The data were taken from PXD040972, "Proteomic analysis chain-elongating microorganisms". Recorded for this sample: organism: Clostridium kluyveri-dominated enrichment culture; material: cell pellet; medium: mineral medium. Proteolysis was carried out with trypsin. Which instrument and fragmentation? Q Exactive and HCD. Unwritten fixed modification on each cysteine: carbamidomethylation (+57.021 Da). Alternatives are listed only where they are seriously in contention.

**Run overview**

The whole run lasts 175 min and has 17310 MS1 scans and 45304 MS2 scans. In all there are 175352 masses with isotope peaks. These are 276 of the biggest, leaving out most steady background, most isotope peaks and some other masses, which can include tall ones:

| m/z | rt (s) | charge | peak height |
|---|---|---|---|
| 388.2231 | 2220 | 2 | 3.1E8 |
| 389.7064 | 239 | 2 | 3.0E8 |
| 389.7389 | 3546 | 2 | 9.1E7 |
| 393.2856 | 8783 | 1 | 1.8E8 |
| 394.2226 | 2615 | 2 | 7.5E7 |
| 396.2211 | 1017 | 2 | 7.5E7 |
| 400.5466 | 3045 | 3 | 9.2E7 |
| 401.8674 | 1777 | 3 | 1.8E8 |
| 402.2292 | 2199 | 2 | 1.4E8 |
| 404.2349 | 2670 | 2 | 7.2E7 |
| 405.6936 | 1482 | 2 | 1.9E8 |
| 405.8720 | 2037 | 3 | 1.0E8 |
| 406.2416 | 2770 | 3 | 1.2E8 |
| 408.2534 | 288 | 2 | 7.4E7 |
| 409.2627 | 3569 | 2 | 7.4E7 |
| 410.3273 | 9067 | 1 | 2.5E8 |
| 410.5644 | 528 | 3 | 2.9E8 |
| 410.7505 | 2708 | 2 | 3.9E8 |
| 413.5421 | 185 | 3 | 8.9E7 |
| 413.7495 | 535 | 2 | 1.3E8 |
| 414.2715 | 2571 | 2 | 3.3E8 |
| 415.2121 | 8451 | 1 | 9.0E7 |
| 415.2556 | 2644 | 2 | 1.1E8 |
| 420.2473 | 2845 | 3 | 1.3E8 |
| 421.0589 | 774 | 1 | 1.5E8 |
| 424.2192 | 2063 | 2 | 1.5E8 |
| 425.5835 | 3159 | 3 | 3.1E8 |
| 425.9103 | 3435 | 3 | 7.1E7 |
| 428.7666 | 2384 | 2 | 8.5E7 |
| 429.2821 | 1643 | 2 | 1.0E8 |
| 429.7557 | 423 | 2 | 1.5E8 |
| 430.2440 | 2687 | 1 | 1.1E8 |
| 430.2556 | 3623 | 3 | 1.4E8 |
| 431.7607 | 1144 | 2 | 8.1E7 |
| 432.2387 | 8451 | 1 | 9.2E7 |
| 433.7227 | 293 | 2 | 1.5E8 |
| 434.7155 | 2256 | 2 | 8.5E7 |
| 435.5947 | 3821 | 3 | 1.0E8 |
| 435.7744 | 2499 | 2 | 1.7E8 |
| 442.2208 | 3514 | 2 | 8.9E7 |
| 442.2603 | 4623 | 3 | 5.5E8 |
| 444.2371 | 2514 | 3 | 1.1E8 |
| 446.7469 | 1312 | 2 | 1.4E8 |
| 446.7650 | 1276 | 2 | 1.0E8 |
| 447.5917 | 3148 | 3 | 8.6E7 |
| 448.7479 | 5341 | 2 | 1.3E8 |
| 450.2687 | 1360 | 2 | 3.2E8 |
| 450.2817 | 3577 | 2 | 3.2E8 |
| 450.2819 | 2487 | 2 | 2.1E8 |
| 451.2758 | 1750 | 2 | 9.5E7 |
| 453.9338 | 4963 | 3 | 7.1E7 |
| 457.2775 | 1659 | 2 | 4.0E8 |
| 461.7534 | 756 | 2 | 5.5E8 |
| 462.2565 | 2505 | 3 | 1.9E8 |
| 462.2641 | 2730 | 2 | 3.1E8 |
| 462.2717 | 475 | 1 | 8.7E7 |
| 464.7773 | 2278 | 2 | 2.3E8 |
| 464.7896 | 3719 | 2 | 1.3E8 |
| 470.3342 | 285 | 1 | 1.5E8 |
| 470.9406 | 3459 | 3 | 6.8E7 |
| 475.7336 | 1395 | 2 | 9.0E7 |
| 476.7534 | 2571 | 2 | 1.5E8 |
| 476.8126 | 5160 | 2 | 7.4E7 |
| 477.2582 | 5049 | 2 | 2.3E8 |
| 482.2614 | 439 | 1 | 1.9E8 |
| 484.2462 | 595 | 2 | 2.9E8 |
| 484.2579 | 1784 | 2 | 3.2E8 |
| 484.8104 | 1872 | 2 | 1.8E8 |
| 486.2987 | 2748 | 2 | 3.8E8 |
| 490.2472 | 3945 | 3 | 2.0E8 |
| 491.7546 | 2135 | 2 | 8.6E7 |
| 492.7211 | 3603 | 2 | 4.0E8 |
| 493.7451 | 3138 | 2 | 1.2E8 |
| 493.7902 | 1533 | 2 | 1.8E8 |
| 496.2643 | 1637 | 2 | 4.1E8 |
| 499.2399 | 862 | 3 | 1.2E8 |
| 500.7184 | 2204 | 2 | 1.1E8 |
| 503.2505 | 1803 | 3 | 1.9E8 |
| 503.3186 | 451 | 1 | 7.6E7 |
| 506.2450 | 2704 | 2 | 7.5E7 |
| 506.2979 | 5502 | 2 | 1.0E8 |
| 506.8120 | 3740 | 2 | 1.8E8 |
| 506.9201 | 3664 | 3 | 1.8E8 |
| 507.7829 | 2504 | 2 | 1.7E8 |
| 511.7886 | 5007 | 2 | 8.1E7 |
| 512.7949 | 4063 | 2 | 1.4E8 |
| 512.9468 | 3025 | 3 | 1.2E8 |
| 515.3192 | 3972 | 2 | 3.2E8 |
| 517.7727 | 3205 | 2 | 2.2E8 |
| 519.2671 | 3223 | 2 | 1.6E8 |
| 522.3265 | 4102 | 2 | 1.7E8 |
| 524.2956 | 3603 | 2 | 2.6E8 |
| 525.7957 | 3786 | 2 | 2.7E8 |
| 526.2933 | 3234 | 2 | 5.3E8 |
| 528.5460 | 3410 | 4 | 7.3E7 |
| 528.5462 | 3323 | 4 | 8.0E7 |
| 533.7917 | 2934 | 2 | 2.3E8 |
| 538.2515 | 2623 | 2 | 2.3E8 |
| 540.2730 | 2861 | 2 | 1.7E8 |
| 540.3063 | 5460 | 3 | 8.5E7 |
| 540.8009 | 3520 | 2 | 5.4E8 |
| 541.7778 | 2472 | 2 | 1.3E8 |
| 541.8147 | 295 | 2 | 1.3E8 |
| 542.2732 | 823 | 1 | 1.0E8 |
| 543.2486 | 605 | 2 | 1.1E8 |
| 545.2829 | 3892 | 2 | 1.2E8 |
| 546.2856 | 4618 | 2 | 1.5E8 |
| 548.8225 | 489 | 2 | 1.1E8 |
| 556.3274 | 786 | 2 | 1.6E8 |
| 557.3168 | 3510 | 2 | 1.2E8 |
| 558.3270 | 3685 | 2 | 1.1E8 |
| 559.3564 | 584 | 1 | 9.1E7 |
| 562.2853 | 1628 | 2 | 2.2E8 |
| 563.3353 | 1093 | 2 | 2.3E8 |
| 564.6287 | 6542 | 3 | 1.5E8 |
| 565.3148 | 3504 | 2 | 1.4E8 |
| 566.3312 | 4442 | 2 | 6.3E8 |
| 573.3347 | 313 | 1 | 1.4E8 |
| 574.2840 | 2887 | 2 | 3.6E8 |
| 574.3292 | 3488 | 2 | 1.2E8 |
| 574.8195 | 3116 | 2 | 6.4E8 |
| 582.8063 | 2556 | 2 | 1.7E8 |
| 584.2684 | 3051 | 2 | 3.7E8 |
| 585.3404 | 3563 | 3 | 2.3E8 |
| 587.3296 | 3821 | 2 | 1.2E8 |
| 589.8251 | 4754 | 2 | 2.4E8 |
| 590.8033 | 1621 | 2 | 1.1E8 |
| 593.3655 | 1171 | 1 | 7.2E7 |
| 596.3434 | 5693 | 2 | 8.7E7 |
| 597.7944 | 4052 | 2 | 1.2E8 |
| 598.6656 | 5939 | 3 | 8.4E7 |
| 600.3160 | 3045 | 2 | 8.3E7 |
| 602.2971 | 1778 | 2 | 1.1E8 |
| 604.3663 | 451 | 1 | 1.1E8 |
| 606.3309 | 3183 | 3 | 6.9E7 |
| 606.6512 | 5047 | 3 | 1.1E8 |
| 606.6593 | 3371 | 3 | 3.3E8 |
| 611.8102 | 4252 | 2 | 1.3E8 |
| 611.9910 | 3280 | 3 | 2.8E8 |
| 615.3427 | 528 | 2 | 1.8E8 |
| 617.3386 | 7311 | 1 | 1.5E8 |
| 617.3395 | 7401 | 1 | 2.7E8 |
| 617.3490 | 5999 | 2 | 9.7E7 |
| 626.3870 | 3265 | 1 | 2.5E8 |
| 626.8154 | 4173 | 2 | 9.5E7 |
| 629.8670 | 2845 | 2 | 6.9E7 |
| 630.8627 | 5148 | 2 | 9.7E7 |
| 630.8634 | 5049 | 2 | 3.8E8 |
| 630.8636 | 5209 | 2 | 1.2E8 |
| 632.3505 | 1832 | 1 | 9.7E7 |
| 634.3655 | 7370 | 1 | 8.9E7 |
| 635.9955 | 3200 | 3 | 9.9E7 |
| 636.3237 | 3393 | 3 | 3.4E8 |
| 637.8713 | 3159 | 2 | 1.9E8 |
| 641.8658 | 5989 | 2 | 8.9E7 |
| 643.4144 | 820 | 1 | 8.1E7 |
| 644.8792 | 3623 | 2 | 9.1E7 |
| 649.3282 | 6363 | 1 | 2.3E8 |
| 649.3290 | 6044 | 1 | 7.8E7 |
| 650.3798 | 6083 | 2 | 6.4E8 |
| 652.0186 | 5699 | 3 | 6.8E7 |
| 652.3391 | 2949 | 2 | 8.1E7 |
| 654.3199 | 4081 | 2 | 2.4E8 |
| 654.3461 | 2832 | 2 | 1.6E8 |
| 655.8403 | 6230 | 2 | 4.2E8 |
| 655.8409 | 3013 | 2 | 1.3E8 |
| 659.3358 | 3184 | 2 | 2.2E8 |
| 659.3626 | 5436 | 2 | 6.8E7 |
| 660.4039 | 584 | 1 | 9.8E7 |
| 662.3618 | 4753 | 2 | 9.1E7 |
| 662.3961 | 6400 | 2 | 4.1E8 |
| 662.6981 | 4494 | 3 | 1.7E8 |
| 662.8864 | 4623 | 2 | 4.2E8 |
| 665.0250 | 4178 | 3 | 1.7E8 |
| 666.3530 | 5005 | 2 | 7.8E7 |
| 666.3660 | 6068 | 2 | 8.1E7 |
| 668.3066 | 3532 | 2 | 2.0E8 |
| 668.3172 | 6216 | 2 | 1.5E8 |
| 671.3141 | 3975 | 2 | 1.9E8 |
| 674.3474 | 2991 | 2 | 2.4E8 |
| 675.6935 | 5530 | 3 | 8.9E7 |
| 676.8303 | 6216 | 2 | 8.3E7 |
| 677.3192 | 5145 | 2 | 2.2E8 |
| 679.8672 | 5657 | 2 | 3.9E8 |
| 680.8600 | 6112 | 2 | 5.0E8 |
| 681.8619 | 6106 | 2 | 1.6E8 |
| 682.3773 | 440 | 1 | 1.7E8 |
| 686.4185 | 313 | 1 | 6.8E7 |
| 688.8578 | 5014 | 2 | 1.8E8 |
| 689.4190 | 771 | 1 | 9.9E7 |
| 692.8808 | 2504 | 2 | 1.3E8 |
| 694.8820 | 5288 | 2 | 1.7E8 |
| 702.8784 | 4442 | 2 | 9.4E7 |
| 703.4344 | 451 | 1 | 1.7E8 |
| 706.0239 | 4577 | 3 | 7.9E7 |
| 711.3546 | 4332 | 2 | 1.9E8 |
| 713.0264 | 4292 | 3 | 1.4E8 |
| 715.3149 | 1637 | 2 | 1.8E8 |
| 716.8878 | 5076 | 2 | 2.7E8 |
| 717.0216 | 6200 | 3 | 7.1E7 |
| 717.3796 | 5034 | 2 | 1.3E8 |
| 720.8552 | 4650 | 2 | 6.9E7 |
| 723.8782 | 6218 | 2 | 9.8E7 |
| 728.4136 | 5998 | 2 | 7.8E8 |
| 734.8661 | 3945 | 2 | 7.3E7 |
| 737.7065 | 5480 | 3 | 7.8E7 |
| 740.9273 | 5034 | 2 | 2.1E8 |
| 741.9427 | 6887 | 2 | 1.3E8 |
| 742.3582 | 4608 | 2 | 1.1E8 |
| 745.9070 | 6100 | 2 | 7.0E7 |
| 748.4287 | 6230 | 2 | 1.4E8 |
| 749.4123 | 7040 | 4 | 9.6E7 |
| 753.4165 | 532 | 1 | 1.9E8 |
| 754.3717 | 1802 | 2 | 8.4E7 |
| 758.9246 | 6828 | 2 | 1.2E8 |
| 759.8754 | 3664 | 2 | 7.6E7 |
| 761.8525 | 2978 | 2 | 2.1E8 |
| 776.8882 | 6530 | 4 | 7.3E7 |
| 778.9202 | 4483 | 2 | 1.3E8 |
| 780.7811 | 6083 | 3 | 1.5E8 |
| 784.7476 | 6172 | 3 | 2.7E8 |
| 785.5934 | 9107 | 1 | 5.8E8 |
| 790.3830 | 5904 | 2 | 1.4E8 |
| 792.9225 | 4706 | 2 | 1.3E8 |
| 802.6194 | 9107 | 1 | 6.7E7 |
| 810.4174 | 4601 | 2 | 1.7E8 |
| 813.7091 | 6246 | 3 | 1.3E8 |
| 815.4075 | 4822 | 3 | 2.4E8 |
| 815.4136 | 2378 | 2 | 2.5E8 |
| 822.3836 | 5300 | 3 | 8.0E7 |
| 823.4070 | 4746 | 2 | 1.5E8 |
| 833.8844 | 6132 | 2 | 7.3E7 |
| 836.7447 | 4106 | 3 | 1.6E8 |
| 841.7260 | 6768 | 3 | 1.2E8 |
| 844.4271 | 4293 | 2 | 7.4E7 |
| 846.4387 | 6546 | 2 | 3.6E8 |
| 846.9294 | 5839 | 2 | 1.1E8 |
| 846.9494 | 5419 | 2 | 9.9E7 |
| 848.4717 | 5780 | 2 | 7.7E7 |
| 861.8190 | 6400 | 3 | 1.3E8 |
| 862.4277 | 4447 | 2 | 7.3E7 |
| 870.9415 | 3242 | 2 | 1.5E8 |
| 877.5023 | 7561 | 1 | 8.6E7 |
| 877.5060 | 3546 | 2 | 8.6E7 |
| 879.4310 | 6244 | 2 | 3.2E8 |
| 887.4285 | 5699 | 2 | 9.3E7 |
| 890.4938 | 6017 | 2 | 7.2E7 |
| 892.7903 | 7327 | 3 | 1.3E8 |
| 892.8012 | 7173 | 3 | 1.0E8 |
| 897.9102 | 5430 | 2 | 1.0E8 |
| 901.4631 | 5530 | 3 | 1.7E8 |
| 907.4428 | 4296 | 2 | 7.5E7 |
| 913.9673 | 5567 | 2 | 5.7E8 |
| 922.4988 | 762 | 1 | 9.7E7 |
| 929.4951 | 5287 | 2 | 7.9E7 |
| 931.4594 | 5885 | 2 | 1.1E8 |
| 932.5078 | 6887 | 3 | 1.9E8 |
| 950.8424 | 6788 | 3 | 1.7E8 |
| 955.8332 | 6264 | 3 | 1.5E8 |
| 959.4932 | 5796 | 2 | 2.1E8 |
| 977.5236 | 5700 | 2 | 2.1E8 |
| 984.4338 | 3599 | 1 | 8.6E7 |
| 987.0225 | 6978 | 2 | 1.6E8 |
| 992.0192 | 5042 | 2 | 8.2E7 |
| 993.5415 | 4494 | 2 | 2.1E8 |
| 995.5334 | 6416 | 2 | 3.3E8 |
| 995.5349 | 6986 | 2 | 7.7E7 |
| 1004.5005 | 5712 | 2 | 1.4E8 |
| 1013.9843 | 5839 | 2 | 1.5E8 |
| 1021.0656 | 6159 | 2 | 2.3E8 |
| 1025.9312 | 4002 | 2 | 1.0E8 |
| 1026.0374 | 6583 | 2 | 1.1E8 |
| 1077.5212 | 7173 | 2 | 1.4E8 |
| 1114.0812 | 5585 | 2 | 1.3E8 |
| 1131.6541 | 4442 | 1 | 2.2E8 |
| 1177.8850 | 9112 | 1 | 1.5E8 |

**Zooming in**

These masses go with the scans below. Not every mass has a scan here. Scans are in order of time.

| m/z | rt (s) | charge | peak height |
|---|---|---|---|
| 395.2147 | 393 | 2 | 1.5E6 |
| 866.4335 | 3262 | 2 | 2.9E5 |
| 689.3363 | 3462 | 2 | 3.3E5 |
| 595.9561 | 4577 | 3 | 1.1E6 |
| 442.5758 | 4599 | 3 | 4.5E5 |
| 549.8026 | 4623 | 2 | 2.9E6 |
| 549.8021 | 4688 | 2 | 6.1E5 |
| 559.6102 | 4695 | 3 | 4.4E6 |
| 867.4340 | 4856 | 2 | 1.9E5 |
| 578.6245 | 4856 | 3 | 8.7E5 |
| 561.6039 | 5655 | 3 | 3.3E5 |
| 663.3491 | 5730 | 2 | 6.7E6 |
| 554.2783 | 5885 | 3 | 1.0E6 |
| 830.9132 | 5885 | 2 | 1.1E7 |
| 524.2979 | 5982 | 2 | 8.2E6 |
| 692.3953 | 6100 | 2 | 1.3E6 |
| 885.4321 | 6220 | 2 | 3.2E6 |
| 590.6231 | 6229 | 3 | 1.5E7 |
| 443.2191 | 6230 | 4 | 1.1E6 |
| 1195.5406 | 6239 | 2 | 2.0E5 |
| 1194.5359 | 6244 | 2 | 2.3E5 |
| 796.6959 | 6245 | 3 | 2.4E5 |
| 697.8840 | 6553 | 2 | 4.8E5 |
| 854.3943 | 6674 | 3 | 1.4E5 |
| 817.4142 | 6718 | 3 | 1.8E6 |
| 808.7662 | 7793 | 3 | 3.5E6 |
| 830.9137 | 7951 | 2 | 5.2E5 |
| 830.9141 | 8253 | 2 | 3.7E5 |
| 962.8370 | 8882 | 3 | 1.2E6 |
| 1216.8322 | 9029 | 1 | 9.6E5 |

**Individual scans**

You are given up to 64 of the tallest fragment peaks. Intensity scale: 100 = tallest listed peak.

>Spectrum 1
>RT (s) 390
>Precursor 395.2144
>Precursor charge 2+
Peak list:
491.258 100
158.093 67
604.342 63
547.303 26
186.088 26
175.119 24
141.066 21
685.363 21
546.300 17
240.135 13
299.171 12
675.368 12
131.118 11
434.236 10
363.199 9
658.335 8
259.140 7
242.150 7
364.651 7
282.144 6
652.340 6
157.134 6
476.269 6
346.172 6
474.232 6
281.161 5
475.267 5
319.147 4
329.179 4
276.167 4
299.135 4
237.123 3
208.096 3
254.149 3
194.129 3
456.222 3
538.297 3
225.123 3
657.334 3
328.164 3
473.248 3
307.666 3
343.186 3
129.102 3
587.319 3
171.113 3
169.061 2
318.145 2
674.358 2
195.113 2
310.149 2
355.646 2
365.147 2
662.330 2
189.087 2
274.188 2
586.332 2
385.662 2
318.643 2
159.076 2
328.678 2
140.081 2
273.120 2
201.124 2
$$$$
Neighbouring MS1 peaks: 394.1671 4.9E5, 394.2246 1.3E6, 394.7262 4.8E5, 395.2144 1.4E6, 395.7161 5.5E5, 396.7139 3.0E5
Possible peptides:
1) NALGASTR, firm
Peak labels: [(175.119, "y1"), (276.167, "y2"), (363.199, "y3"), (434.236, "y4"), (491.258, "y5"), (604.342, "y6"), (186.088, "b2"), (299.171, "b3"), (259.140, "y2-NH3"), (346.172, "y3-NH3"), (473.248, "y5-H2O"), (474.232, "y5-NH3"), (586.332, "y6-H2O"), (587.319, "y6-NH3"), (169.061, "b2-NH3"), (281.161, "b3-H2O"), (282.144, "b3-NH3"), (158.093, "a2"), (141.066, "internal AS-H2O"), (159.076, "internal AS"), (171.113, "internal LG"), (189.087, "internal ST"), (242.150, "internal ALG")]

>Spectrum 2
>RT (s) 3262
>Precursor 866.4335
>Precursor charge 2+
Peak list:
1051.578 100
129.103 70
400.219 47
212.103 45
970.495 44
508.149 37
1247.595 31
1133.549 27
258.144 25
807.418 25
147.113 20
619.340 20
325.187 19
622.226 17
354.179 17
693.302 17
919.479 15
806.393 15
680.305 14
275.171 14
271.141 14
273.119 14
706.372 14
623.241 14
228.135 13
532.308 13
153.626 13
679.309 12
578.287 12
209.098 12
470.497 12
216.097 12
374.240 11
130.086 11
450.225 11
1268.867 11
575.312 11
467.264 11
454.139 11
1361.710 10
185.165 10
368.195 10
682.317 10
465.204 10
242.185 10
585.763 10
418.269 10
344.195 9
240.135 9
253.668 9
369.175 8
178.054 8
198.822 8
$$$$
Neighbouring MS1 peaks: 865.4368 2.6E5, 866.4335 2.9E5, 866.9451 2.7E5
Possible peptides:
1) VGNTLNYYTSSGTVQK, firm
Peak labels: [(147.113, "y1"), (275.171, "y2"), (374.240, "y3"), (532.308, "y5"), (619.340, "y6"), (706.372, "y7"), (807.418, "y8"), (1133.549, "y10"), (1247.595, "y11"), (271.141, "b3"), (130.086, "y1-NH3"), (258.144, "y2-NH3"), (354.179, "b4-H2O"), (467.264, "b5-H2O"), (129.103, "a2"), (273.119, "internal GNT")]

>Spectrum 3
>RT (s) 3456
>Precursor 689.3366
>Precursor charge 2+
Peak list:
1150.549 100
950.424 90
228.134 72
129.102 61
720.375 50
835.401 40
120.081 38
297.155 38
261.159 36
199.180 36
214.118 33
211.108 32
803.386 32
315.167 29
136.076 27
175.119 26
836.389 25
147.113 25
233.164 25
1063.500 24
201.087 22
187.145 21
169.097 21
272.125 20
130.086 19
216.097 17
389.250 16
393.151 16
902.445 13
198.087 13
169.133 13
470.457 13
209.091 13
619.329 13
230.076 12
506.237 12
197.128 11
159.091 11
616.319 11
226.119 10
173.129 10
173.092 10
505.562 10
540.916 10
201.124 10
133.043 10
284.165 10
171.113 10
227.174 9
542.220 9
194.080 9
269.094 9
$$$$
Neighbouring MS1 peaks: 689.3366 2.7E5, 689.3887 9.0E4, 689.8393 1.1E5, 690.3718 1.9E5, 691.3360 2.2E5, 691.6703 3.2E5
Possible peptides:
1) VQSIN[+0.9840]DAMEITR, firm
Peak labels: [(175.119, "y1"), (389.250, "y3"), (720.375, "y6"), (835.401, "y7"), (950.424, "y8"), (1063.500, "y9"), (1150.549, "y10"), (228.134, "b2"), (315.167, "b3"), (211.108, "b2-NH3"), (297.155, "b3-H2O"), (173.129, "internal SI-CO"), (198.087, "internal QS-H2O"), (201.124, "internal SI"), (216.097, "internal QS")]

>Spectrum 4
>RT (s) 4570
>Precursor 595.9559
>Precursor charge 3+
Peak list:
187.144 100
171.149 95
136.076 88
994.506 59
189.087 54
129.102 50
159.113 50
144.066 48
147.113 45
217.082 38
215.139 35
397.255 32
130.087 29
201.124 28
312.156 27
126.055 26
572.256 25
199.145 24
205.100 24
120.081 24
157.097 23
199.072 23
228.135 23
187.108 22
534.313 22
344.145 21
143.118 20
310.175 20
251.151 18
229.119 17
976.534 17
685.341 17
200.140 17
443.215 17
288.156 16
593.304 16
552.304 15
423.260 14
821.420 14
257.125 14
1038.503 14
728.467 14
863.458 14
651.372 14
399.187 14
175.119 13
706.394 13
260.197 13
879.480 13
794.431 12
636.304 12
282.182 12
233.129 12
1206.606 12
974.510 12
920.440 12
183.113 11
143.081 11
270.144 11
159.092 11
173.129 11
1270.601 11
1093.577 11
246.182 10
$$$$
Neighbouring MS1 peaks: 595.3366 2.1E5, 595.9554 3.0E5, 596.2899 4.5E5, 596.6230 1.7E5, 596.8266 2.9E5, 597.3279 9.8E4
Possible peptides:
1) DTLSVTMEDM[+15.9949]LHHIK, firm
Peak labels: [(147.113, "y1"), (260.197, "y2"), (397.255, "y3"), (534.313, "y4"), (794.431, "y6"), (1038.503, "y8"), (1270.601, "y10"), (685.341, "y11²⁺"), (217.082, "b2"), (129.102, "y1-H2O"), (130.087, "y1-NH3"), (974.510, "y8-CH4SO"), (199.072, "b2-H2O"), (312.156, "b3-H2O"), (399.187, "b4-H2O"), (189.087, "a2"), (270.144, "internal SVT-H2O"), (288.156, "internal SVT")]

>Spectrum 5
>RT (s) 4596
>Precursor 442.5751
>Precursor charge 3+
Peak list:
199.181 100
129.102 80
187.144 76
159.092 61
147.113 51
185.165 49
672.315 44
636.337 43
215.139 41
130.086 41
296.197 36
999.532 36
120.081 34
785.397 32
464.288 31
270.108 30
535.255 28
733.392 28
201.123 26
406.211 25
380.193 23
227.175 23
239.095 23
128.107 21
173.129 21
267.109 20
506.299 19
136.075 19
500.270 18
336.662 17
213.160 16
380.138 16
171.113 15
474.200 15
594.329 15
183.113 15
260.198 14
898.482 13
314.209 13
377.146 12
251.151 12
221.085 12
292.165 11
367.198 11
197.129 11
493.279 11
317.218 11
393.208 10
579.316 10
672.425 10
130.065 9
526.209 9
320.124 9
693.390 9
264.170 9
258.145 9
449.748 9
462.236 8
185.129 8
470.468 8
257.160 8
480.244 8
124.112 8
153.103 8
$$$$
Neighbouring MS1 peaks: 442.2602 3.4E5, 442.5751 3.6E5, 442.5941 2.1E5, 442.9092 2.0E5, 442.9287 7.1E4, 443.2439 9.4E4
Possible peptides:
1) KYTLSPGDFGIK, firm
Peak labels: [(147.113, "y1"), (260.198, "y2"), (317.218, "y3"), (464.288, "y4"), (579.316, "y5"), (636.337, "y6"), (733.392, "y7"), (367.198, "y7²⁺"), (292.165, "b2"), (506.299, "b4"), (129.102, "y1-H2O"), (130.086, "y1-NH3"), (264.170, "a2"), (270.108, "internal PGD"), (320.124, "internal GDF"), (377.146, "internal GDFG"), (474.200, "internal PGDFG"), (120.081, "imm. F"), (136.075, "imm. Y")]
Likely co-fragmented peptide: ILVTLLHEMQK (3+, m/z 442.26): b2 227.175, y3 406.211, y4 535.255, y5 672.315, y6 785.397, y7 898.482, y8 999.532

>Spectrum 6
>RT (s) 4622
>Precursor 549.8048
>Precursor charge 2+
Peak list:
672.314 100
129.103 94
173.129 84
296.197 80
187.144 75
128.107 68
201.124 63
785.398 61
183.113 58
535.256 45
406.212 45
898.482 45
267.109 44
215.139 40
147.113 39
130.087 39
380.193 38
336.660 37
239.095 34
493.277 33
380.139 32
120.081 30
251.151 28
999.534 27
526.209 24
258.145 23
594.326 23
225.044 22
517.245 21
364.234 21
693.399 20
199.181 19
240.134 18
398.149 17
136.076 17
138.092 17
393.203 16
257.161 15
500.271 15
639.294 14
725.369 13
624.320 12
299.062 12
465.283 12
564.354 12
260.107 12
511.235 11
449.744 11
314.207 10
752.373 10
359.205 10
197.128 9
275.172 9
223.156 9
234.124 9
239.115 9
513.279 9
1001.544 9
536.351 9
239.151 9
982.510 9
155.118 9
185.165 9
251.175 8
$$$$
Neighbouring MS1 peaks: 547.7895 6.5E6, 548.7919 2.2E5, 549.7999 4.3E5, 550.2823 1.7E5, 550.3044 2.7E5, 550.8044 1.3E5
Possible peptides:
1) VTLLHEMQK, firm
Peak labels: [(147.113, "y1"), (275.172, "y2"), (406.212, "y3"), (535.256, "y4"), (672.314, "y5"), (336.660, "y5²⁺"), (785.398, "y6"), (393.203, "y6²⁺"), (898.482, "y7"), (449.744, "y7²⁺"), (999.534, "y8"), (500.271, "y8²⁺"), (201.124, "b2"), (314.207, "b3"), (564.354, "b5"), (693.399, "b6"), (129.103, "y1-H2O"), (130.087, "y1-NH3"), (257.161, "y2-H2O"), (258.145, "y2-NH3"), (517.245, "y4-H2O"), (982.510, "y8-NH3"), (183.113, "b2-H2O"), (296.197, "b3-H2O"), (173.129, "a2"), (187.144, "internal TL-CO"), (197.128, "internal TL-H2O"), (215.139, "internal TL"), (223.156, "internal LH-CO"), (239.115, "internal HE-CO"), (251.151, "internal LH"), (260.107, "internal MQ"), (267.109, "internal HE"), (364.234, "internal LLH"), (380.139, "internal HEM-H2O"), (380.193, "internal LHE"), (398.149, "internal HEM"), (465.283, "internal TLLH"), (493.277, "internal LLHE"), (511.235, "internal LHEM"), (526.209, "internal HEMQ")]

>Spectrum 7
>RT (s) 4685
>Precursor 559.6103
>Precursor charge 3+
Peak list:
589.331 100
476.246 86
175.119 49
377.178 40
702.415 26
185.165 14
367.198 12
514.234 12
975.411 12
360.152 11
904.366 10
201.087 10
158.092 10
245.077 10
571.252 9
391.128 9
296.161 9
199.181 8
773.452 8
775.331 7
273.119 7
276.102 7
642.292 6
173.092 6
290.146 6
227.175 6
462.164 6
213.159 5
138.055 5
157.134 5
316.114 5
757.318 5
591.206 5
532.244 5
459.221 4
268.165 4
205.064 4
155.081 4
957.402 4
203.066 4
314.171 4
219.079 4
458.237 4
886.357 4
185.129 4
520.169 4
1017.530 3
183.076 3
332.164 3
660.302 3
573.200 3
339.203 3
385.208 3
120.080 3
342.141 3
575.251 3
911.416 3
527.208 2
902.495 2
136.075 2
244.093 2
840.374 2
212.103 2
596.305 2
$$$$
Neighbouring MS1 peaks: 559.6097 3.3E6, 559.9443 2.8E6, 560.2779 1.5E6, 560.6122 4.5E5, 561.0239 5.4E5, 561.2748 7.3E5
Possible peptides:
1) EALAM[+15.9949]GADEAILVSDR, firm
Peak labels: [(175.119, "y1"), (290.146, "y2"), (377.178, "y3"), (476.246, "y4"), (589.331, "y5"), (702.415, "y6"), (773.452, "y7"), (902.495, "y8"), (1017.530, "y9"), (201.087, "b2"), (314.171, "b3"), (385.208, "b4"), (532.244, "b5"), (660.302, "b7"), (775.331, "b8"), (904.366, "b9"), (975.411, "b10"), (158.092, "y1-NH3"), (273.119, "y2-NH3"), (360.152, "y3-NH3"), (458.237, "y4-H2O"), (459.221, "y4-NH3"), (183.076, "b2-H2O"), (296.161, "b3-H2O"), (367.198, "b4-H2O"), (514.234, "b5-H2O"), (571.252, "b6-H2O"), (596.305, "b7-CH4SO"), (642.292, "b7-H2O"), (757.318, "b8-H2O"), (840.374, "b9-CH4SO"), (886.357, "b9-H2O"), (911.416, "b10-CH4SO"), (957.402, "b10-H2O"), (173.092, "a2"), (157.134, "internal AL-CO"), (185.129, "internal AL"), (185.165, "internal LV-CO"), (199.181, "internal IL-CO"), (203.066, "internal SD"), (205.064, "internal M[+15.9949]G"), (213.159, "internal LV"), (219.079, "internal AM[+15.9949]"), (227.175, "internal IL"), (244.093, "internal GAD"), (245.077, "internal DE"), (276.102, "internal AM[+15.9949]G"), (316.114, "internal ADE"), (332.164, "internal LAM[+15.9949]"), (391.128, "internal M[+15.9949]GAD")]

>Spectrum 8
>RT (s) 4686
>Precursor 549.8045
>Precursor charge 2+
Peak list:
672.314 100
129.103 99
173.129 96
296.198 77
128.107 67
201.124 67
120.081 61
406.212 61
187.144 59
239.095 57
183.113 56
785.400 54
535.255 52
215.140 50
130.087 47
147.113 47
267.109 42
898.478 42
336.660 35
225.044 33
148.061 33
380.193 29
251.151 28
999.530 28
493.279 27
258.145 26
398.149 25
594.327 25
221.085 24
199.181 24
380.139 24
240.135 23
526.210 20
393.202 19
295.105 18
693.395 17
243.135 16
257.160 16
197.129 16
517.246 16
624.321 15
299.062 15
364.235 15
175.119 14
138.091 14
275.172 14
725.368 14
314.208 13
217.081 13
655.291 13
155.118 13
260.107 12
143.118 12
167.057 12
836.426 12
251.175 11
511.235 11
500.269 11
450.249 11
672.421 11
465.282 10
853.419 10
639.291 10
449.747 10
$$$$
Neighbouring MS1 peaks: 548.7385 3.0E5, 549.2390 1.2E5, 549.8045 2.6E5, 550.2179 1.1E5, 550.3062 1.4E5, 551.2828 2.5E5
The same precursor as scan 6. Shared peaks include that scan's y5, y5²⁺, y6, y6²⁺, y7, y7²⁺, y8 and y8²⁺.
Possible peptides:
1) VTLLHEMQK, firm
Peak labels: [(147.113, "y1"), (275.172, "y2"), (406.212, "y3"), (535.255, "y4"), (672.314, "y5"), (336.660, "y5²⁺"), (785.400, "y6"), (393.202, "y6²⁺"), (898.478, "y7"), (449.747, "y7²⁺"), (999.530, "y8"), (500.269, "y8²⁺"), (201.124, "b2"), (314.208, "b3"), (693.395, "b6"), (129.103, "y1-H2O"), (130.087, "y1-NH3"), (257.160, "y2-H2O"), (258.145, "y2-NH3"), (517.246, "y4-H2O"), (655.291, "y5-NH3"), (183.113, "b2-H2O"), (296.198, "b3-H2O"), (173.129, "a2"), (187.144, "internal TL-CO"), (197.129, "internal TL-H2O"), (215.140, "internal TL"), (251.151, "internal LH"), (260.107, "internal MQ"), (267.109, "internal HE"), (364.235, "internal LLH"), (380.139, "internal HEM-H2O"), (380.193, "internal LHE"), (398.149, "internal HEM"), (465.282, "internal TLLH"), (493.279, "internal LLHE"), (511.235, "internal LHEM"), (526.210, "internal HEMQ"), (450.249, "y7²⁺ 13C")]

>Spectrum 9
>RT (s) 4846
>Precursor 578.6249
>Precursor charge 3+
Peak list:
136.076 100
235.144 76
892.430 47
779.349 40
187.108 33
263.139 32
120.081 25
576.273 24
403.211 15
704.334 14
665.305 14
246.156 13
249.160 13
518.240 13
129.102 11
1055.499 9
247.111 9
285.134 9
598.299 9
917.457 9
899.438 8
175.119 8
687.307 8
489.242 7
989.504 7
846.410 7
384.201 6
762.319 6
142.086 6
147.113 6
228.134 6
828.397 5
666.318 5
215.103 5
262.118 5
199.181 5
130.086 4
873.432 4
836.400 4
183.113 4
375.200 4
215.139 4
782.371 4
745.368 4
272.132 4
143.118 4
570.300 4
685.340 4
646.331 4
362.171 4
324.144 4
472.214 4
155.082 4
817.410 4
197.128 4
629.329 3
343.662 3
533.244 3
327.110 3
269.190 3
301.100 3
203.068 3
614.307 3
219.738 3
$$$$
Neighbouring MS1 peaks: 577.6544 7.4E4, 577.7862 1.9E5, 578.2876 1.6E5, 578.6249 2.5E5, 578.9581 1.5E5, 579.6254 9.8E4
Possible peptides:
1) DVFVHFTAIQSNEAR, firm
Peak labels: [(175.119, "y1"), (246.156, "y2"), (375.200, "y3"), (489.242, "y4"), (576.273, "y5"), (704.334, "y6"), (817.410, "y7"), (989.504, "y9"), (215.103, "b2"), (362.171, "b3"), (598.299, "b5"), (745.368, "b6"), (846.410, "b7"), (917.457, "b8"), (472.214, "y4-NH3"), (687.307, "y6-NH3"), (343.662, "y6-H2O²⁺"), (828.397, "b7-H2O"), (899.438, "b8-H2O"), (614.307, "b11-H2O²⁺"), (187.108, "a2"), (570.300, "a5"), (384.201, "internal FVH"), (120.081, "imm. F")]

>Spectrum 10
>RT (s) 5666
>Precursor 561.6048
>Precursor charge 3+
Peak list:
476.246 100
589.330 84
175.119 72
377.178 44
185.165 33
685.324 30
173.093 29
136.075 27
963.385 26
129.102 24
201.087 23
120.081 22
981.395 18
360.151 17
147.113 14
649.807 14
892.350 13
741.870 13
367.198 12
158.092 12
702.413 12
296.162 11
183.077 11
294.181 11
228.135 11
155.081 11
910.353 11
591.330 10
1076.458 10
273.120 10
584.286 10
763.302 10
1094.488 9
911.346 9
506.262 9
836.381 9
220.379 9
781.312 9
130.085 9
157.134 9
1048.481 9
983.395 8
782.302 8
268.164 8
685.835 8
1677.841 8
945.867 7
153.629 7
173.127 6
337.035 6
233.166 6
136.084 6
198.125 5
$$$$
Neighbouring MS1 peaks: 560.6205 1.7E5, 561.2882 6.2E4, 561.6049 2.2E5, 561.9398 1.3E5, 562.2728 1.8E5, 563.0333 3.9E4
Compared with scan 7, the neutral mass is about 5.98 Da heavier. Recurring here: scan 7's b2, y1, y3, y4, y5 and y6. Shifted by that mass: scan 7's b8 to 781.312, b9 to 910.353, b10 to 981.395.
Possible peptides:
1) EALAMGADEAILVSDR + a sodium ion in place of a proton (+21.982 Da) (site open), good
Peak labels: [(175.119, "y1"), (377.178, "y3"), (476.246, "y4"), (589.330, "y5"), (702.413, "y6"), (584.286, "y11²⁺"), (649.807, "y12²⁺"), (685.324, "y13²⁺"), (741.870, "y14²⁺"), (201.087, "b2"), (781.312, "b8"), (910.353, "b9"), (981.395, "b10"), (1094.488, "b11"), (158.092, "y1-NH3"), (273.120, "y2-NH3"), (360.151, "y3-NH3"), (183.077, "b2-H2O"), (296.162, "b3-H2O"), (367.198, "b4-H2O"), (763.302, "b8-H2O"), (892.350, "b9-H2O"), (963.385, "b10-H2O"), (1076.458, "b11-H2O"), (173.093, "a2")]

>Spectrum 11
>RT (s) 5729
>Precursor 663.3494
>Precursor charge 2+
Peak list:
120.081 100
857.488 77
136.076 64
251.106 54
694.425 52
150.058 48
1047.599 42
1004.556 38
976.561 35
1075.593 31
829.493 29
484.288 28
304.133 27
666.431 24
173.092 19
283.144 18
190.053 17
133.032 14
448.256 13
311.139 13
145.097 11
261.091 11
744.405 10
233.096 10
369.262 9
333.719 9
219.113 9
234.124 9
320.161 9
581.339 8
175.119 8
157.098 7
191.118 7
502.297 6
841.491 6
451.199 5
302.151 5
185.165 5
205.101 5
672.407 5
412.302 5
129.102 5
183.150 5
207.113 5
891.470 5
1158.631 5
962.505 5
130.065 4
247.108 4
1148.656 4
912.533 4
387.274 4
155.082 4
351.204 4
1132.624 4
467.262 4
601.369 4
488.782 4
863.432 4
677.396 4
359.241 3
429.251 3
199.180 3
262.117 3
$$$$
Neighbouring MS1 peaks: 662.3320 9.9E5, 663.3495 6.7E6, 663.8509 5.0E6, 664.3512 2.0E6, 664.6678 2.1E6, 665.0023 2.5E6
Possible peptides:
1) IVRDPIYFATM, firm
Peak labels: [(150.058, "y1"), (251.106, "y2"), (369.262, "b3"), (484.288, "b4"), (581.339, "b5"), (694.425, "b6"), (857.488, "b7"), (429.251, "b7²⁺"), (1004.556, "b8"), (1075.593, "b9"), (233.096, "y2-H2O"), (304.133, "y3-H2O"), (451.199, "y4-H2O"), (467.262, "b4-NH3"), (677.396, "b6-NH3"), (1158.631, "b10-H2O"), (185.165, "a2"), (666.431, "a6"), (829.493, "a7"), (976.561, "a8"), (1047.599, "a9"), (145.097, "internal AT-CO"), (155.082, "internal AT-H2O"), (173.092, "internal AT"), (191.118, "internal FA-CO"), (219.113, "internal FA"), (283.144, "internal YF-CO"), (302.151, "internal FAT-H2O"), (311.139, "internal YF"), (320.161, "internal FAT"), (120.081, "imm. F"), (136.076, "imm. Y")]

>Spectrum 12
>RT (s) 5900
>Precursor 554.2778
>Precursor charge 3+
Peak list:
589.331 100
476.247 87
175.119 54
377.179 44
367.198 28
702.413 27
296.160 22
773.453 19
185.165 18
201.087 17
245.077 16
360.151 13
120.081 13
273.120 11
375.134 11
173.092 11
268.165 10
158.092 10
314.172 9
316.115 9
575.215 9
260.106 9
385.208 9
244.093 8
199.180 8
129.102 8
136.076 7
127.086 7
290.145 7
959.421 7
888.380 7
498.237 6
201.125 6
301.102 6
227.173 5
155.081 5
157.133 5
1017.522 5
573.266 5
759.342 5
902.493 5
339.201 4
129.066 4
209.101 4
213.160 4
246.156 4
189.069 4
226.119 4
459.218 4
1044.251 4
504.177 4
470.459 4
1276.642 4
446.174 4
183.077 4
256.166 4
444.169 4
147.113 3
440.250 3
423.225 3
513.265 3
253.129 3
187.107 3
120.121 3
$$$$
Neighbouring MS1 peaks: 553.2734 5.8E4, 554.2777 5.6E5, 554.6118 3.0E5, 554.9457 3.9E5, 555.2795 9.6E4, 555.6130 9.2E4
Against scan 7, the neutral mass is about 16.00 Da lighter. Recurring here: scan 7's y2, y3, y4, y5, y6, y7, y8 and y9. Shifted by that mass: scan 7's b8 to 759.342, b9 to 888.380, b10 to 959.421.
Possible peptides:
1) EALAMGADEAILVSDR, firm
Peak labels: [(175.119, "y1"), (290.145, "y2"), (377.179, "y3"), (476.247, "y4"), (589.331, "y5"), (702.413, "y6"), (773.453, "y7"), (902.493, "y8"), (1017.522, "y9"), (201.087, "b2"), (314.172, "b3"), (385.208, "b4"), (573.266, "b6"), (759.342, "b8"), (888.380, "b9"), (959.421, "b10"), (158.092, "y1-NH3"), (273.120, "y2-NH3"), (360.151, "y3-NH3"), (459.218, "y4-NH3"), (183.077, "b2-H2O"), (296.160, "b3-H2O"), (367.198, "b4-H2O"), (498.237, "b5-H2O"), (173.092, "a2"), (129.066, "internal GA"), (185.165, "internal LV-CO"), (187.107, "internal VS"), (189.069, "internal MG"), (199.180, "internal IL-CO"), (213.160, "internal LV"), (227.173, "internal IL"), (244.093, "internal GAD"), (245.077, "internal DE"), (256.166, "internal ALA"), (260.106, "internal AMG"), (316.115, "internal ADE"), (375.134, "internal MGAD")]

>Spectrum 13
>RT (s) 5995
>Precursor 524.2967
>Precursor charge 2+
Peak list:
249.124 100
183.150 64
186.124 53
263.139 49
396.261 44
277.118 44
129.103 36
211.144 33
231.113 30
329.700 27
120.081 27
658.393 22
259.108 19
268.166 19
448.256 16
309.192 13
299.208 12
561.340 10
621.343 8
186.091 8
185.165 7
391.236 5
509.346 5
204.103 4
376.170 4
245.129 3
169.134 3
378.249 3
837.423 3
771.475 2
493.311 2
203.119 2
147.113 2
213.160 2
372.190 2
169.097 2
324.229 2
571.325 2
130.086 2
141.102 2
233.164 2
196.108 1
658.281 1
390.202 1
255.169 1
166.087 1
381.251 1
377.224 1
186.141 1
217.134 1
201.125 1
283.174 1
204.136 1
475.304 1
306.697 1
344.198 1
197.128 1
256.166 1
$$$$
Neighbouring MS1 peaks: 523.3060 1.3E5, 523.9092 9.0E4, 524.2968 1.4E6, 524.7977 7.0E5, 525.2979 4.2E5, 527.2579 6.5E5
Possible peptides:
1) EFLPIGKPF, firm
Peak labels: [(166.087, "y1"), (263.139, "y2"), (391.236, "y3"), (448.256, "y4"), (561.340, "y5"), (658.393, "y6"), (329.700, "y6²⁺"), (771.475, "y7"), (277.118, "b2"), (390.202, "b3"), (245.129, "y2-H2O"), (259.108, "b2-H2O"), (372.190, "b3-H2O"), (249.124, "a2"), (183.150, "internal LP-CO"), (186.124, "internal GK"), (211.144, "internal LP"), (268.166, "internal PIG"), (299.208, "internal IGK"), (324.229, "internal LPI"), (381.251, "internal LPIG"), (396.261, "internal PIGK"), (493.311, "internal PIGKP"), (120.081, "imm. F")]

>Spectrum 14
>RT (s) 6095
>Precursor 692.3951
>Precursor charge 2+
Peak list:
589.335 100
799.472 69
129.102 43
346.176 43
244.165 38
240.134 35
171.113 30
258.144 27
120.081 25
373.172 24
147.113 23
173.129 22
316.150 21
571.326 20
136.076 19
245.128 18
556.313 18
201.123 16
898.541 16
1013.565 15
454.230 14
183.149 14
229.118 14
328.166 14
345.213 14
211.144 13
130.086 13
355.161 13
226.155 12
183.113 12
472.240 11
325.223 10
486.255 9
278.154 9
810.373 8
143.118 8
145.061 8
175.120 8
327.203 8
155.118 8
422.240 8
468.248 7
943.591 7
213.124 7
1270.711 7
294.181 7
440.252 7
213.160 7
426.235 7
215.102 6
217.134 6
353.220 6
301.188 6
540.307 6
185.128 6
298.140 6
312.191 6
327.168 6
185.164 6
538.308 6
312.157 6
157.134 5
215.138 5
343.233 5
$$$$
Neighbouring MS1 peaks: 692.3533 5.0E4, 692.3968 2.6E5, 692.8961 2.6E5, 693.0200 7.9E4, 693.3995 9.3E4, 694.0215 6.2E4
Possible peptides:
1) IGSLDVPIPFTPK, firm
Peak labels: [(147.113, "y1"), (244.165, "y2"), (345.213, "y3"), (589.335, "y5"), (799.472, "y7"), (898.541, "y8"), (1013.565, "y9"), (1270.711, "y12"), (171.113, "b2"), (258.144, "b3"), (486.255, "b5"), (129.102, "y1-H2O"), (130.086, "y1-NH3"), (226.155, "y2-H2O"), (327.203, "y3-H2O"), (571.326, "y5-H2O"), (240.134, "b3-H2O"), (353.220, "b4-H2O"), (468.248, "b5-H2O"), (143.118, "a2"), (145.061, "internal GS"), (173.129, "internal SL-CO"), (183.113, "internal SL-H2O"), (183.149, "internal PI-CO"), (201.123, "internal SL"), (211.144, "internal PI"), (215.102, "internal DV"), (217.134, "internal PF-CO"), (229.118, "internal LD"), (245.128, "internal PF"), (298.140, "internal SLD-H2O"), (312.157, "internal DVP"), (316.150, "internal SLD"), (328.166, "internal PFT-H2O"), (346.176, "internal PFT"), (373.172, "internal GSLD"), (556.313, "internal PIPFT"), (120.081, "imm. F")]

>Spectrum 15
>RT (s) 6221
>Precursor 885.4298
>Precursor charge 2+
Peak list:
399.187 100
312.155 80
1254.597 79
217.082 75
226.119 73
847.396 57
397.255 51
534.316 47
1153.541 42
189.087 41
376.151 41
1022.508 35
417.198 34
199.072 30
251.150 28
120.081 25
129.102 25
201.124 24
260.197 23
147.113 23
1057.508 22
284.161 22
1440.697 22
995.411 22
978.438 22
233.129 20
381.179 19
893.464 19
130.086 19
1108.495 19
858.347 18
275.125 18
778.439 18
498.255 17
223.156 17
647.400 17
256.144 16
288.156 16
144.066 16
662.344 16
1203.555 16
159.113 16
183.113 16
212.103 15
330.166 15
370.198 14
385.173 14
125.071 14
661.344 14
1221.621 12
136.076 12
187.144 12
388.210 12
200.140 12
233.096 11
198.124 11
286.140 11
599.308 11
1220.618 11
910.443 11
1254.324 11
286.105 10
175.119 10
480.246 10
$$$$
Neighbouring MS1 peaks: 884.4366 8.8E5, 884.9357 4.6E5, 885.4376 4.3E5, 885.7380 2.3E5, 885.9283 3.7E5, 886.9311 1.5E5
Compared with scan 4, the neutral mass is about 16.00 Da lighter. The peaks in common include scan 4's b2, y1, y2, y3 and y4. Moved by the same mass: that scan's y6 to 778.439, y8 to 1022.508, y10 to 1254.597.
Possible peptides:
1) DTLSVTMEDMLHHIK, firm
Peak labels: [(147.113, "y1"), (260.197, "y2"), (397.255, "y3"), (534.316, "y4"), (647.400, "y5"), (778.439, "y6"), (893.464, "y7"), (1022.508, "y8"), (1153.541, "y9"), (1254.597, "y10"), (1440.697, "y12"), (217.082, "b2"), (330.166, "b3"), (417.198, "b4"), (129.102, "y1-H2O"), (130.086, "y1-NH3"), (199.072, "b2-H2O"), (312.155, "b3-H2O"), (399.187, "b4-H2O"), (498.255, "b5-H2O"), (599.308, "b6-H2O"), (189.087, "a2"), (183.113, "internal LS-H2O"), (201.124, "internal LS"), (223.156, "internal LH-CO"), (233.096, "internal TM"), (251.150, "internal LH"), (275.125, "internal HH"), (288.156, "internal SVT"), (388.210, "internal LHH")]

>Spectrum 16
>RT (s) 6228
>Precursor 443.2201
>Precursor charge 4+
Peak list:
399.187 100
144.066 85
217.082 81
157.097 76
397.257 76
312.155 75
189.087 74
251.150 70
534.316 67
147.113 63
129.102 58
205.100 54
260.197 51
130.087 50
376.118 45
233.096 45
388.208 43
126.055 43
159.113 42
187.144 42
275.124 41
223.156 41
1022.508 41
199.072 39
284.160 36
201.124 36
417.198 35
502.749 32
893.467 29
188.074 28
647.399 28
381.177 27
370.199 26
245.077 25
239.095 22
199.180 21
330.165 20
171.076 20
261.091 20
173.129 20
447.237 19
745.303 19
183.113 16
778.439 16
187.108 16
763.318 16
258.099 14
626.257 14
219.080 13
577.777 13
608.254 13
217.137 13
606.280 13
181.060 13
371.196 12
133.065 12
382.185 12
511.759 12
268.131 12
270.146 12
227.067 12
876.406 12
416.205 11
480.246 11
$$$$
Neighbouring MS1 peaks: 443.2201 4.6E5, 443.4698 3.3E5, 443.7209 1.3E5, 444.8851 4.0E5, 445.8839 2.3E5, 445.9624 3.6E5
Same neutral mass as scan 15, at another charge and at about the same time. Recurring here: that scan's y1, y2, y3, y4, y5, y6, y7 and y8.
Possible peptides:
1) DTLSVTMEDMLHHIK, firm
Peak labels: [(147.113, "y1"), (260.197, "y2"), (397.257, "y3"), (534.316, "y4"), (647.399, "y5"), (778.439, "y6"), (893.467, "y7"), (447.237, "y7²⁺"), (1022.508, "y8"), (511.759, "y8²⁺"), (217.082, "b2"), (330.165, "b3"), (417.198, "b4"), (129.102, "y1-H2O"), (130.087, "y1-NH3"), (502.749, "y8-H2O²⁺"), (199.072, "b2-H2O"), (312.155, "b3-H2O"), (399.187, "b4-H2O"), (189.087, "a2"), (159.113, "internal SV-CO"), (173.129, "internal LS-CO"), (183.113, "internal LS-H2O"), (187.108, "internal SV"), (201.124, "internal LS"), (205.100, "internal TM-CO"), (223.156, "internal LH-CO"), (227.067, "internal ED-H2O"), (233.096, "internal TM"), (245.077, "internal ED"), (251.150, "internal LH"), (261.091, "internal ME"), (275.124, "internal HH"), (376.118, "internal MED"), (388.208, "internal LHH")]

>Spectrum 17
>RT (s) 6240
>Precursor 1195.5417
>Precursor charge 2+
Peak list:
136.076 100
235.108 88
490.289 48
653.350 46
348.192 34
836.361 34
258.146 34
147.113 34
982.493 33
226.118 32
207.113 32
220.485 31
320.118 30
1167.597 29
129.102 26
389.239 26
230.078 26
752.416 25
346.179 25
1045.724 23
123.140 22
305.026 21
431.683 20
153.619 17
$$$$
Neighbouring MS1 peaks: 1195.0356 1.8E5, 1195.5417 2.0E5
Possible peptides:
1) YAIYNSSCDFSVDNVYTIEK as its M+2 isotope, good
Peak labels: [(147.113, "y1"), (389.239, "y3"), (490.289, "y4"), (653.350, "y5"), (752.416, "y6"), (1167.597, "y10"), (235.108, "b2"), (348.192, "b3"), (129.102, "y1-H2O"), (258.146, "y2-H2O"), (207.113, "a2"), (230.078, "internal DN"), (136.076, "imm. Y")]

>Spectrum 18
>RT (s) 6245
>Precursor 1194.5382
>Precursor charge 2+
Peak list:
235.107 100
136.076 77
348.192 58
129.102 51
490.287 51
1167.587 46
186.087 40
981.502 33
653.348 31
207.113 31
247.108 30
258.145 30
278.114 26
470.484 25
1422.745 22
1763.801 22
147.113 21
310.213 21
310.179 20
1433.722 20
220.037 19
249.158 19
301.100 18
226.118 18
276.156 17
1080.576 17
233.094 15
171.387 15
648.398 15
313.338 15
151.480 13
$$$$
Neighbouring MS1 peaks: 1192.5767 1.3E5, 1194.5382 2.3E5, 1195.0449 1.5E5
Possible peptides:
1) YAIYNSSCDFSVDNVYTIEK, firm
Peak labels: [(147.113, "y1"), (276.156, "y2"), (490.287, "y4"), (653.348, "y5"), (981.502, "y8"), (1080.576, "y9"), (1167.587, "y10"), (1763.801, "y15"), (235.107, "b2"), (348.192, "b3"), (129.102, "y1-H2O"), (258.145, "y2-H2O"), (207.113, "a2"), (278.114, "internal YN"), (136.076, "imm. Y")]

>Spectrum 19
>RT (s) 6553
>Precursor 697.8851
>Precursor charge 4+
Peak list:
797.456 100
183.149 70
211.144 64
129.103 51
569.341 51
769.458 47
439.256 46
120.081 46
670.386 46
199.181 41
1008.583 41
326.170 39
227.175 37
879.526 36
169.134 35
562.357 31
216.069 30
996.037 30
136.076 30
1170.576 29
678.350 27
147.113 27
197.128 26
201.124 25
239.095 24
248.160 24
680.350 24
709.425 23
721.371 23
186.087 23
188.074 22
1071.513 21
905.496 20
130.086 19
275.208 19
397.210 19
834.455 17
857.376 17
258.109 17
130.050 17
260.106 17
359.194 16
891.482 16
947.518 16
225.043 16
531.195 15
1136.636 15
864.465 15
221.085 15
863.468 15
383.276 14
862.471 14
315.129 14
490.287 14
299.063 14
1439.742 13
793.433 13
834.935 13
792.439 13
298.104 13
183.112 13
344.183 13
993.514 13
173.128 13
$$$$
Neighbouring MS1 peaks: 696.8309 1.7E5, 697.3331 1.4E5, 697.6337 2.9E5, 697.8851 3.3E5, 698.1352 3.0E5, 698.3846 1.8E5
Possible peptides:
1) RIIGEEVPLIDLSSEQEGLFSSIKK as its M+1 isotope, firm
Peak labels: [(147.113, "y1"), (275.208, "y2"), (562.357, "y5"), (709.425, "y6"), (879.526, "y8"), (1008.583, "y9"), (1136.636, "y10"), (1439.742, "y13"), (947.518, "y17²⁺"), (996.037, "y18²⁺"), (383.276, "b3"), (569.341, "b5"), (797.456, "b7"), (129.103, "y1-H2O"), (130.086, "y1-NH3"), (769.458, "a7"), (315.129, "internal QEG"), (326.170, "internal EVP"), (439.256, "internal EVPL"), (120.081, "imm. F")]

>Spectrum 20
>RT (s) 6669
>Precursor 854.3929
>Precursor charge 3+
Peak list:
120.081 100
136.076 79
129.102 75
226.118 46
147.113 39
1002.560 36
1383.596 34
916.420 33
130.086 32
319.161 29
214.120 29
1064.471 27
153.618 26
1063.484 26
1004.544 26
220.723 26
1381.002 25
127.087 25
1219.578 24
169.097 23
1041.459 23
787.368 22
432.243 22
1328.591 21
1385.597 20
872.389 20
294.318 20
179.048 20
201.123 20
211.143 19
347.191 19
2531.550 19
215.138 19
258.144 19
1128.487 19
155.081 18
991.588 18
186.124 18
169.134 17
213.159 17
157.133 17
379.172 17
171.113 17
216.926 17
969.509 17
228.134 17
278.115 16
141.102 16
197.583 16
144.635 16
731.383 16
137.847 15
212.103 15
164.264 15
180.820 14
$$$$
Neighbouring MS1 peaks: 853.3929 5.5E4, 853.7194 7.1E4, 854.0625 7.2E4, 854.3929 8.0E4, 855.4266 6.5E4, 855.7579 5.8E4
Possible peptides:
1) KCEQAGIEFIGPTSSMMEMLGDK as its M+2 isotope, good
Peak labels: [(147.113, "y1"), (319.161, "y3"), (432.243, "y4"), (1041.459, "y9"), (1128.487, "y10"), (1383.596, "y13"), (787.368, "b7"), (916.420, "b8"), (1063.484, "b9"), (1064.471, "b19²⁺"), (129.102, "y1-H2O"), (130.086, "y1-NH3"), (120.081, "imm. F")]

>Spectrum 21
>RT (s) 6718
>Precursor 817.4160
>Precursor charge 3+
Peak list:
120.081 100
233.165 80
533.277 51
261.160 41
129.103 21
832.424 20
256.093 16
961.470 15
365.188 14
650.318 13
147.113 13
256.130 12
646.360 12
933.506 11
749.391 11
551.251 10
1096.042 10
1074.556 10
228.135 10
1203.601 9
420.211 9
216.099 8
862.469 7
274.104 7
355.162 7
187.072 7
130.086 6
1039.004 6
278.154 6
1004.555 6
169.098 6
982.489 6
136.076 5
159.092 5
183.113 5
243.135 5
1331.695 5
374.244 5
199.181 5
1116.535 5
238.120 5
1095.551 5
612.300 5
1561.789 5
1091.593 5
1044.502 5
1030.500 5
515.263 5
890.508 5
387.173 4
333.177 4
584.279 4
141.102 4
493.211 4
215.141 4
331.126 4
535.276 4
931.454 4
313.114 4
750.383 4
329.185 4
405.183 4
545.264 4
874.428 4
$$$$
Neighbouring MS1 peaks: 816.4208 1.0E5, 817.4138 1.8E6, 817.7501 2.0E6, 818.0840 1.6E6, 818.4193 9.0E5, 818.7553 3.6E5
Possible peptides:
1) FLLNTNWTEKELEGELPASMK, firm
Peak labels: [(147.113, "y1"), (278.154, "y2"), (365.188, "y3"), (533.277, "y5"), (646.360, "y6"), (832.424, "y8"), (961.470, "y9"), (1074.556, "y10"), (1203.601, "y11"), (1331.695, "y12"), (1561.789, "y14"), (874.428, "y15²⁺"), (931.454, "y16²⁺"), (1039.004, "y18²⁺"), (1095.551, "y19²⁺"), (261.160, "b2"), (374.244, "b3"), (129.103, "y1-H2O"), (130.086, "y1-NH3"), (515.263, "y5-H2O"), (1030.500, "y18-NH3²⁺"), (233.165, "a2"), (141.102, "internal PA-CO"), (169.098, "internal PA"), (187.072, "internal EG"), (215.141, "internal EL-CO"), (216.099, "internal NT"), (228.135, "internal LN"), (238.120, "internal PAS-H2O"), (243.135, "internal EL"), (256.130, "internal PAS"), (329.185, "internal LNT"), (387.173, "internal PASM"), (120.081, "imm. F"), (159.092, "imm. W")]

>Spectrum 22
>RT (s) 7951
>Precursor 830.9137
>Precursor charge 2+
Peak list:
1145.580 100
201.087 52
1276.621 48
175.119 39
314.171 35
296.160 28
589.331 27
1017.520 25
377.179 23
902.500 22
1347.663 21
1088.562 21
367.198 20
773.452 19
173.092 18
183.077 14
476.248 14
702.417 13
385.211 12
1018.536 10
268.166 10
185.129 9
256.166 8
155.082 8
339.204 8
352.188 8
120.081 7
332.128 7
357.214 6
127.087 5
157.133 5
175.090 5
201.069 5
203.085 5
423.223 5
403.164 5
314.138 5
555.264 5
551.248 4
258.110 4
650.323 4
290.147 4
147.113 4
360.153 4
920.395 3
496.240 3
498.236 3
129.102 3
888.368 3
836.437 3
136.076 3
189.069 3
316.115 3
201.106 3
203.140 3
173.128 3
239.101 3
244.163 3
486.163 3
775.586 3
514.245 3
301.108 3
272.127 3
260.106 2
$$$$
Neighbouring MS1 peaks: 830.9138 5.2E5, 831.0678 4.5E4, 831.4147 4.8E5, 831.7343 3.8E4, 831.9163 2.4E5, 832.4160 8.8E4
Same neutral mass as scan 12, at another charge, but 34 min later. Recurring here: scan 12's y2, y3, y4, y5, y6, y7, y8 and y9.
Possible peptides:
1) EALAMGADEAILVSDR, firm
Peak labels: [(175.119, "y1"), (290.147, "y2"), (377.179, "y3"), (476.248, "y4"), (589.331, "y5"), (702.417, "y6"), (773.452, "y7"), (902.500, "y8"), (1017.520, "y9"), (1088.562, "y10"), (1145.580, "y11"), (1276.621, "y12"), (1347.663, "y13"), (201.087, "b2"), (314.171, "b3"), (385.211, "b4"), (360.153, "y3-NH3"), (183.077, "b2-H2O"), (296.160, "b3-H2O"), (367.198, "b4-H2O"), (498.236, "b5-H2O"), (555.264, "b6-H2O"), (173.092, "a2"), (357.214, "a4"), (157.133, "internal AL-CO"), (175.090, "internal AM-CO"), (185.129, "internal AL"), (189.069, "internal MG"), (203.085, "internal AM"), (256.166, "internal ALA"), (260.106, "internal AMG"), (316.115, "internal ADE")]

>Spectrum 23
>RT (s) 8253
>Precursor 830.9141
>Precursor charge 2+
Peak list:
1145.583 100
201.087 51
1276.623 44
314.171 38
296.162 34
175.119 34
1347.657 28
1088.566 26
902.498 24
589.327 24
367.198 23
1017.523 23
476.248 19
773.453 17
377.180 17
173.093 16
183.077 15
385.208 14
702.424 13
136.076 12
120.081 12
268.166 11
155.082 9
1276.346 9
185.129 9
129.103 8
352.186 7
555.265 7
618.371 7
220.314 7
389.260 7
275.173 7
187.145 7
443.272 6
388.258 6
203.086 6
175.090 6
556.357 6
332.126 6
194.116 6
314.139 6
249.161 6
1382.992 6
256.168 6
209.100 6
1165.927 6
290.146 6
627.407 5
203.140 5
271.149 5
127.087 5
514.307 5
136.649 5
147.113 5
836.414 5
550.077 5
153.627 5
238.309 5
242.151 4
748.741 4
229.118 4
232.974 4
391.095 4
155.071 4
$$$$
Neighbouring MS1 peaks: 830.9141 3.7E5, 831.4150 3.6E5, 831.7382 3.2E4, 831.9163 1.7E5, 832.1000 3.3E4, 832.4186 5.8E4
The same precursor as scan 22, but 5 min later. Recurring here: that scan's y5, y7, y8, y9, y10, y11, y12 and y13.
Possible peptides:
1) EALAMGADEAILVSDR, firm
Peak labels: [(175.119, "y1"), (290.146, "y2"), (377.180, "y3"), (476.248, "y4"), (589.327, "y5"), (773.453, "y7"), (902.498, "y8"), (1017.523, "y9"), (1088.566, "y10"), (1145.583, "y11"), (1276.623, "y12"), (1347.657, "y13"), (201.087, "b2"), (314.171, "b3"), (385.208, "b4"), (183.077, "b2-H2O"), (296.162, "b3-H2O"), (367.198, "b4-H2O"), (555.265, "b6-H2O"), (173.093, "a2"), (175.090, "internal AM-CO"), (185.129, "internal AL"), (203.086, "internal AM"), (256.168, "internal ALA")]

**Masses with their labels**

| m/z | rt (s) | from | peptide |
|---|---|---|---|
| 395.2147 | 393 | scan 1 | NALGASTR |
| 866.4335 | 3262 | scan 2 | VGNTLNYYTSSGTVQK |
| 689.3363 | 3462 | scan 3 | VQSIN[+0.9840]DAMEITR |
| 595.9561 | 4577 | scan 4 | DTLSVTMEDM[+15.9949]LHHIK |
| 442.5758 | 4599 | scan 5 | KYTLSPGDFGIK |
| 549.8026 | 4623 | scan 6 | VTLLHEMQK |
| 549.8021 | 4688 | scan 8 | VTLLHEMQK |
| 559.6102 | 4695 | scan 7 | EALAM[+15.9949]GADEAILVSDR |
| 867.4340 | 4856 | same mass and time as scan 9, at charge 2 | DVFVHFTAIQSNEAR |
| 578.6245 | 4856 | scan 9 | DVFVHFTAIQSNEAR |
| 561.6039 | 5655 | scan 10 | EALAMGADEAILVSDR and a sodium ion in place of a proton (+21.982 Da), position not fixed by the fragments |
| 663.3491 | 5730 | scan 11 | IVRDPIYFATM |
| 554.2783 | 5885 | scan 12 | EALAMGADEAILVSDR |
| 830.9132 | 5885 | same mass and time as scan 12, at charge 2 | EALAMGADEAILVSDR |
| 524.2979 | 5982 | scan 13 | EFLPIGKPF |
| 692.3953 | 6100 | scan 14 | IGSLDVPIPFTPK |
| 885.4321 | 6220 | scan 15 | DTLSVTMEDMLHHIK |
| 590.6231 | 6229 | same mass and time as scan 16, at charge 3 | DTLSVTMEDMLHHIK |
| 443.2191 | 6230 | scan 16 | DTLSVTMEDMLHHIK |
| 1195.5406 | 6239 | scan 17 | YAIYNSSCDFSVDNVYTIEK as its M+2 isotope |
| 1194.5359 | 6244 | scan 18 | YAIYNSSCDFSVDNVYTIEK |
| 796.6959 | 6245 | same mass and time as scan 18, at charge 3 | YAIYNSSCDFSVDNVYTIEK |
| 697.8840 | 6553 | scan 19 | RIIGEEVPLIDLSSEQEGLFSSIKK as its M+1 isotope |
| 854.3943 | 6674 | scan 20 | KCEQAGIEFIGPTSSMMEMLGDK as its M+2 isotope |
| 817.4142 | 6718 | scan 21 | FLLNTNWTEKELEGELPASMK |
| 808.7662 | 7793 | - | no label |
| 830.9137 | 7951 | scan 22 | EALAMGADEAILVSDR |
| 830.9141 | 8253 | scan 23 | EALAMGADEAILVSDR |
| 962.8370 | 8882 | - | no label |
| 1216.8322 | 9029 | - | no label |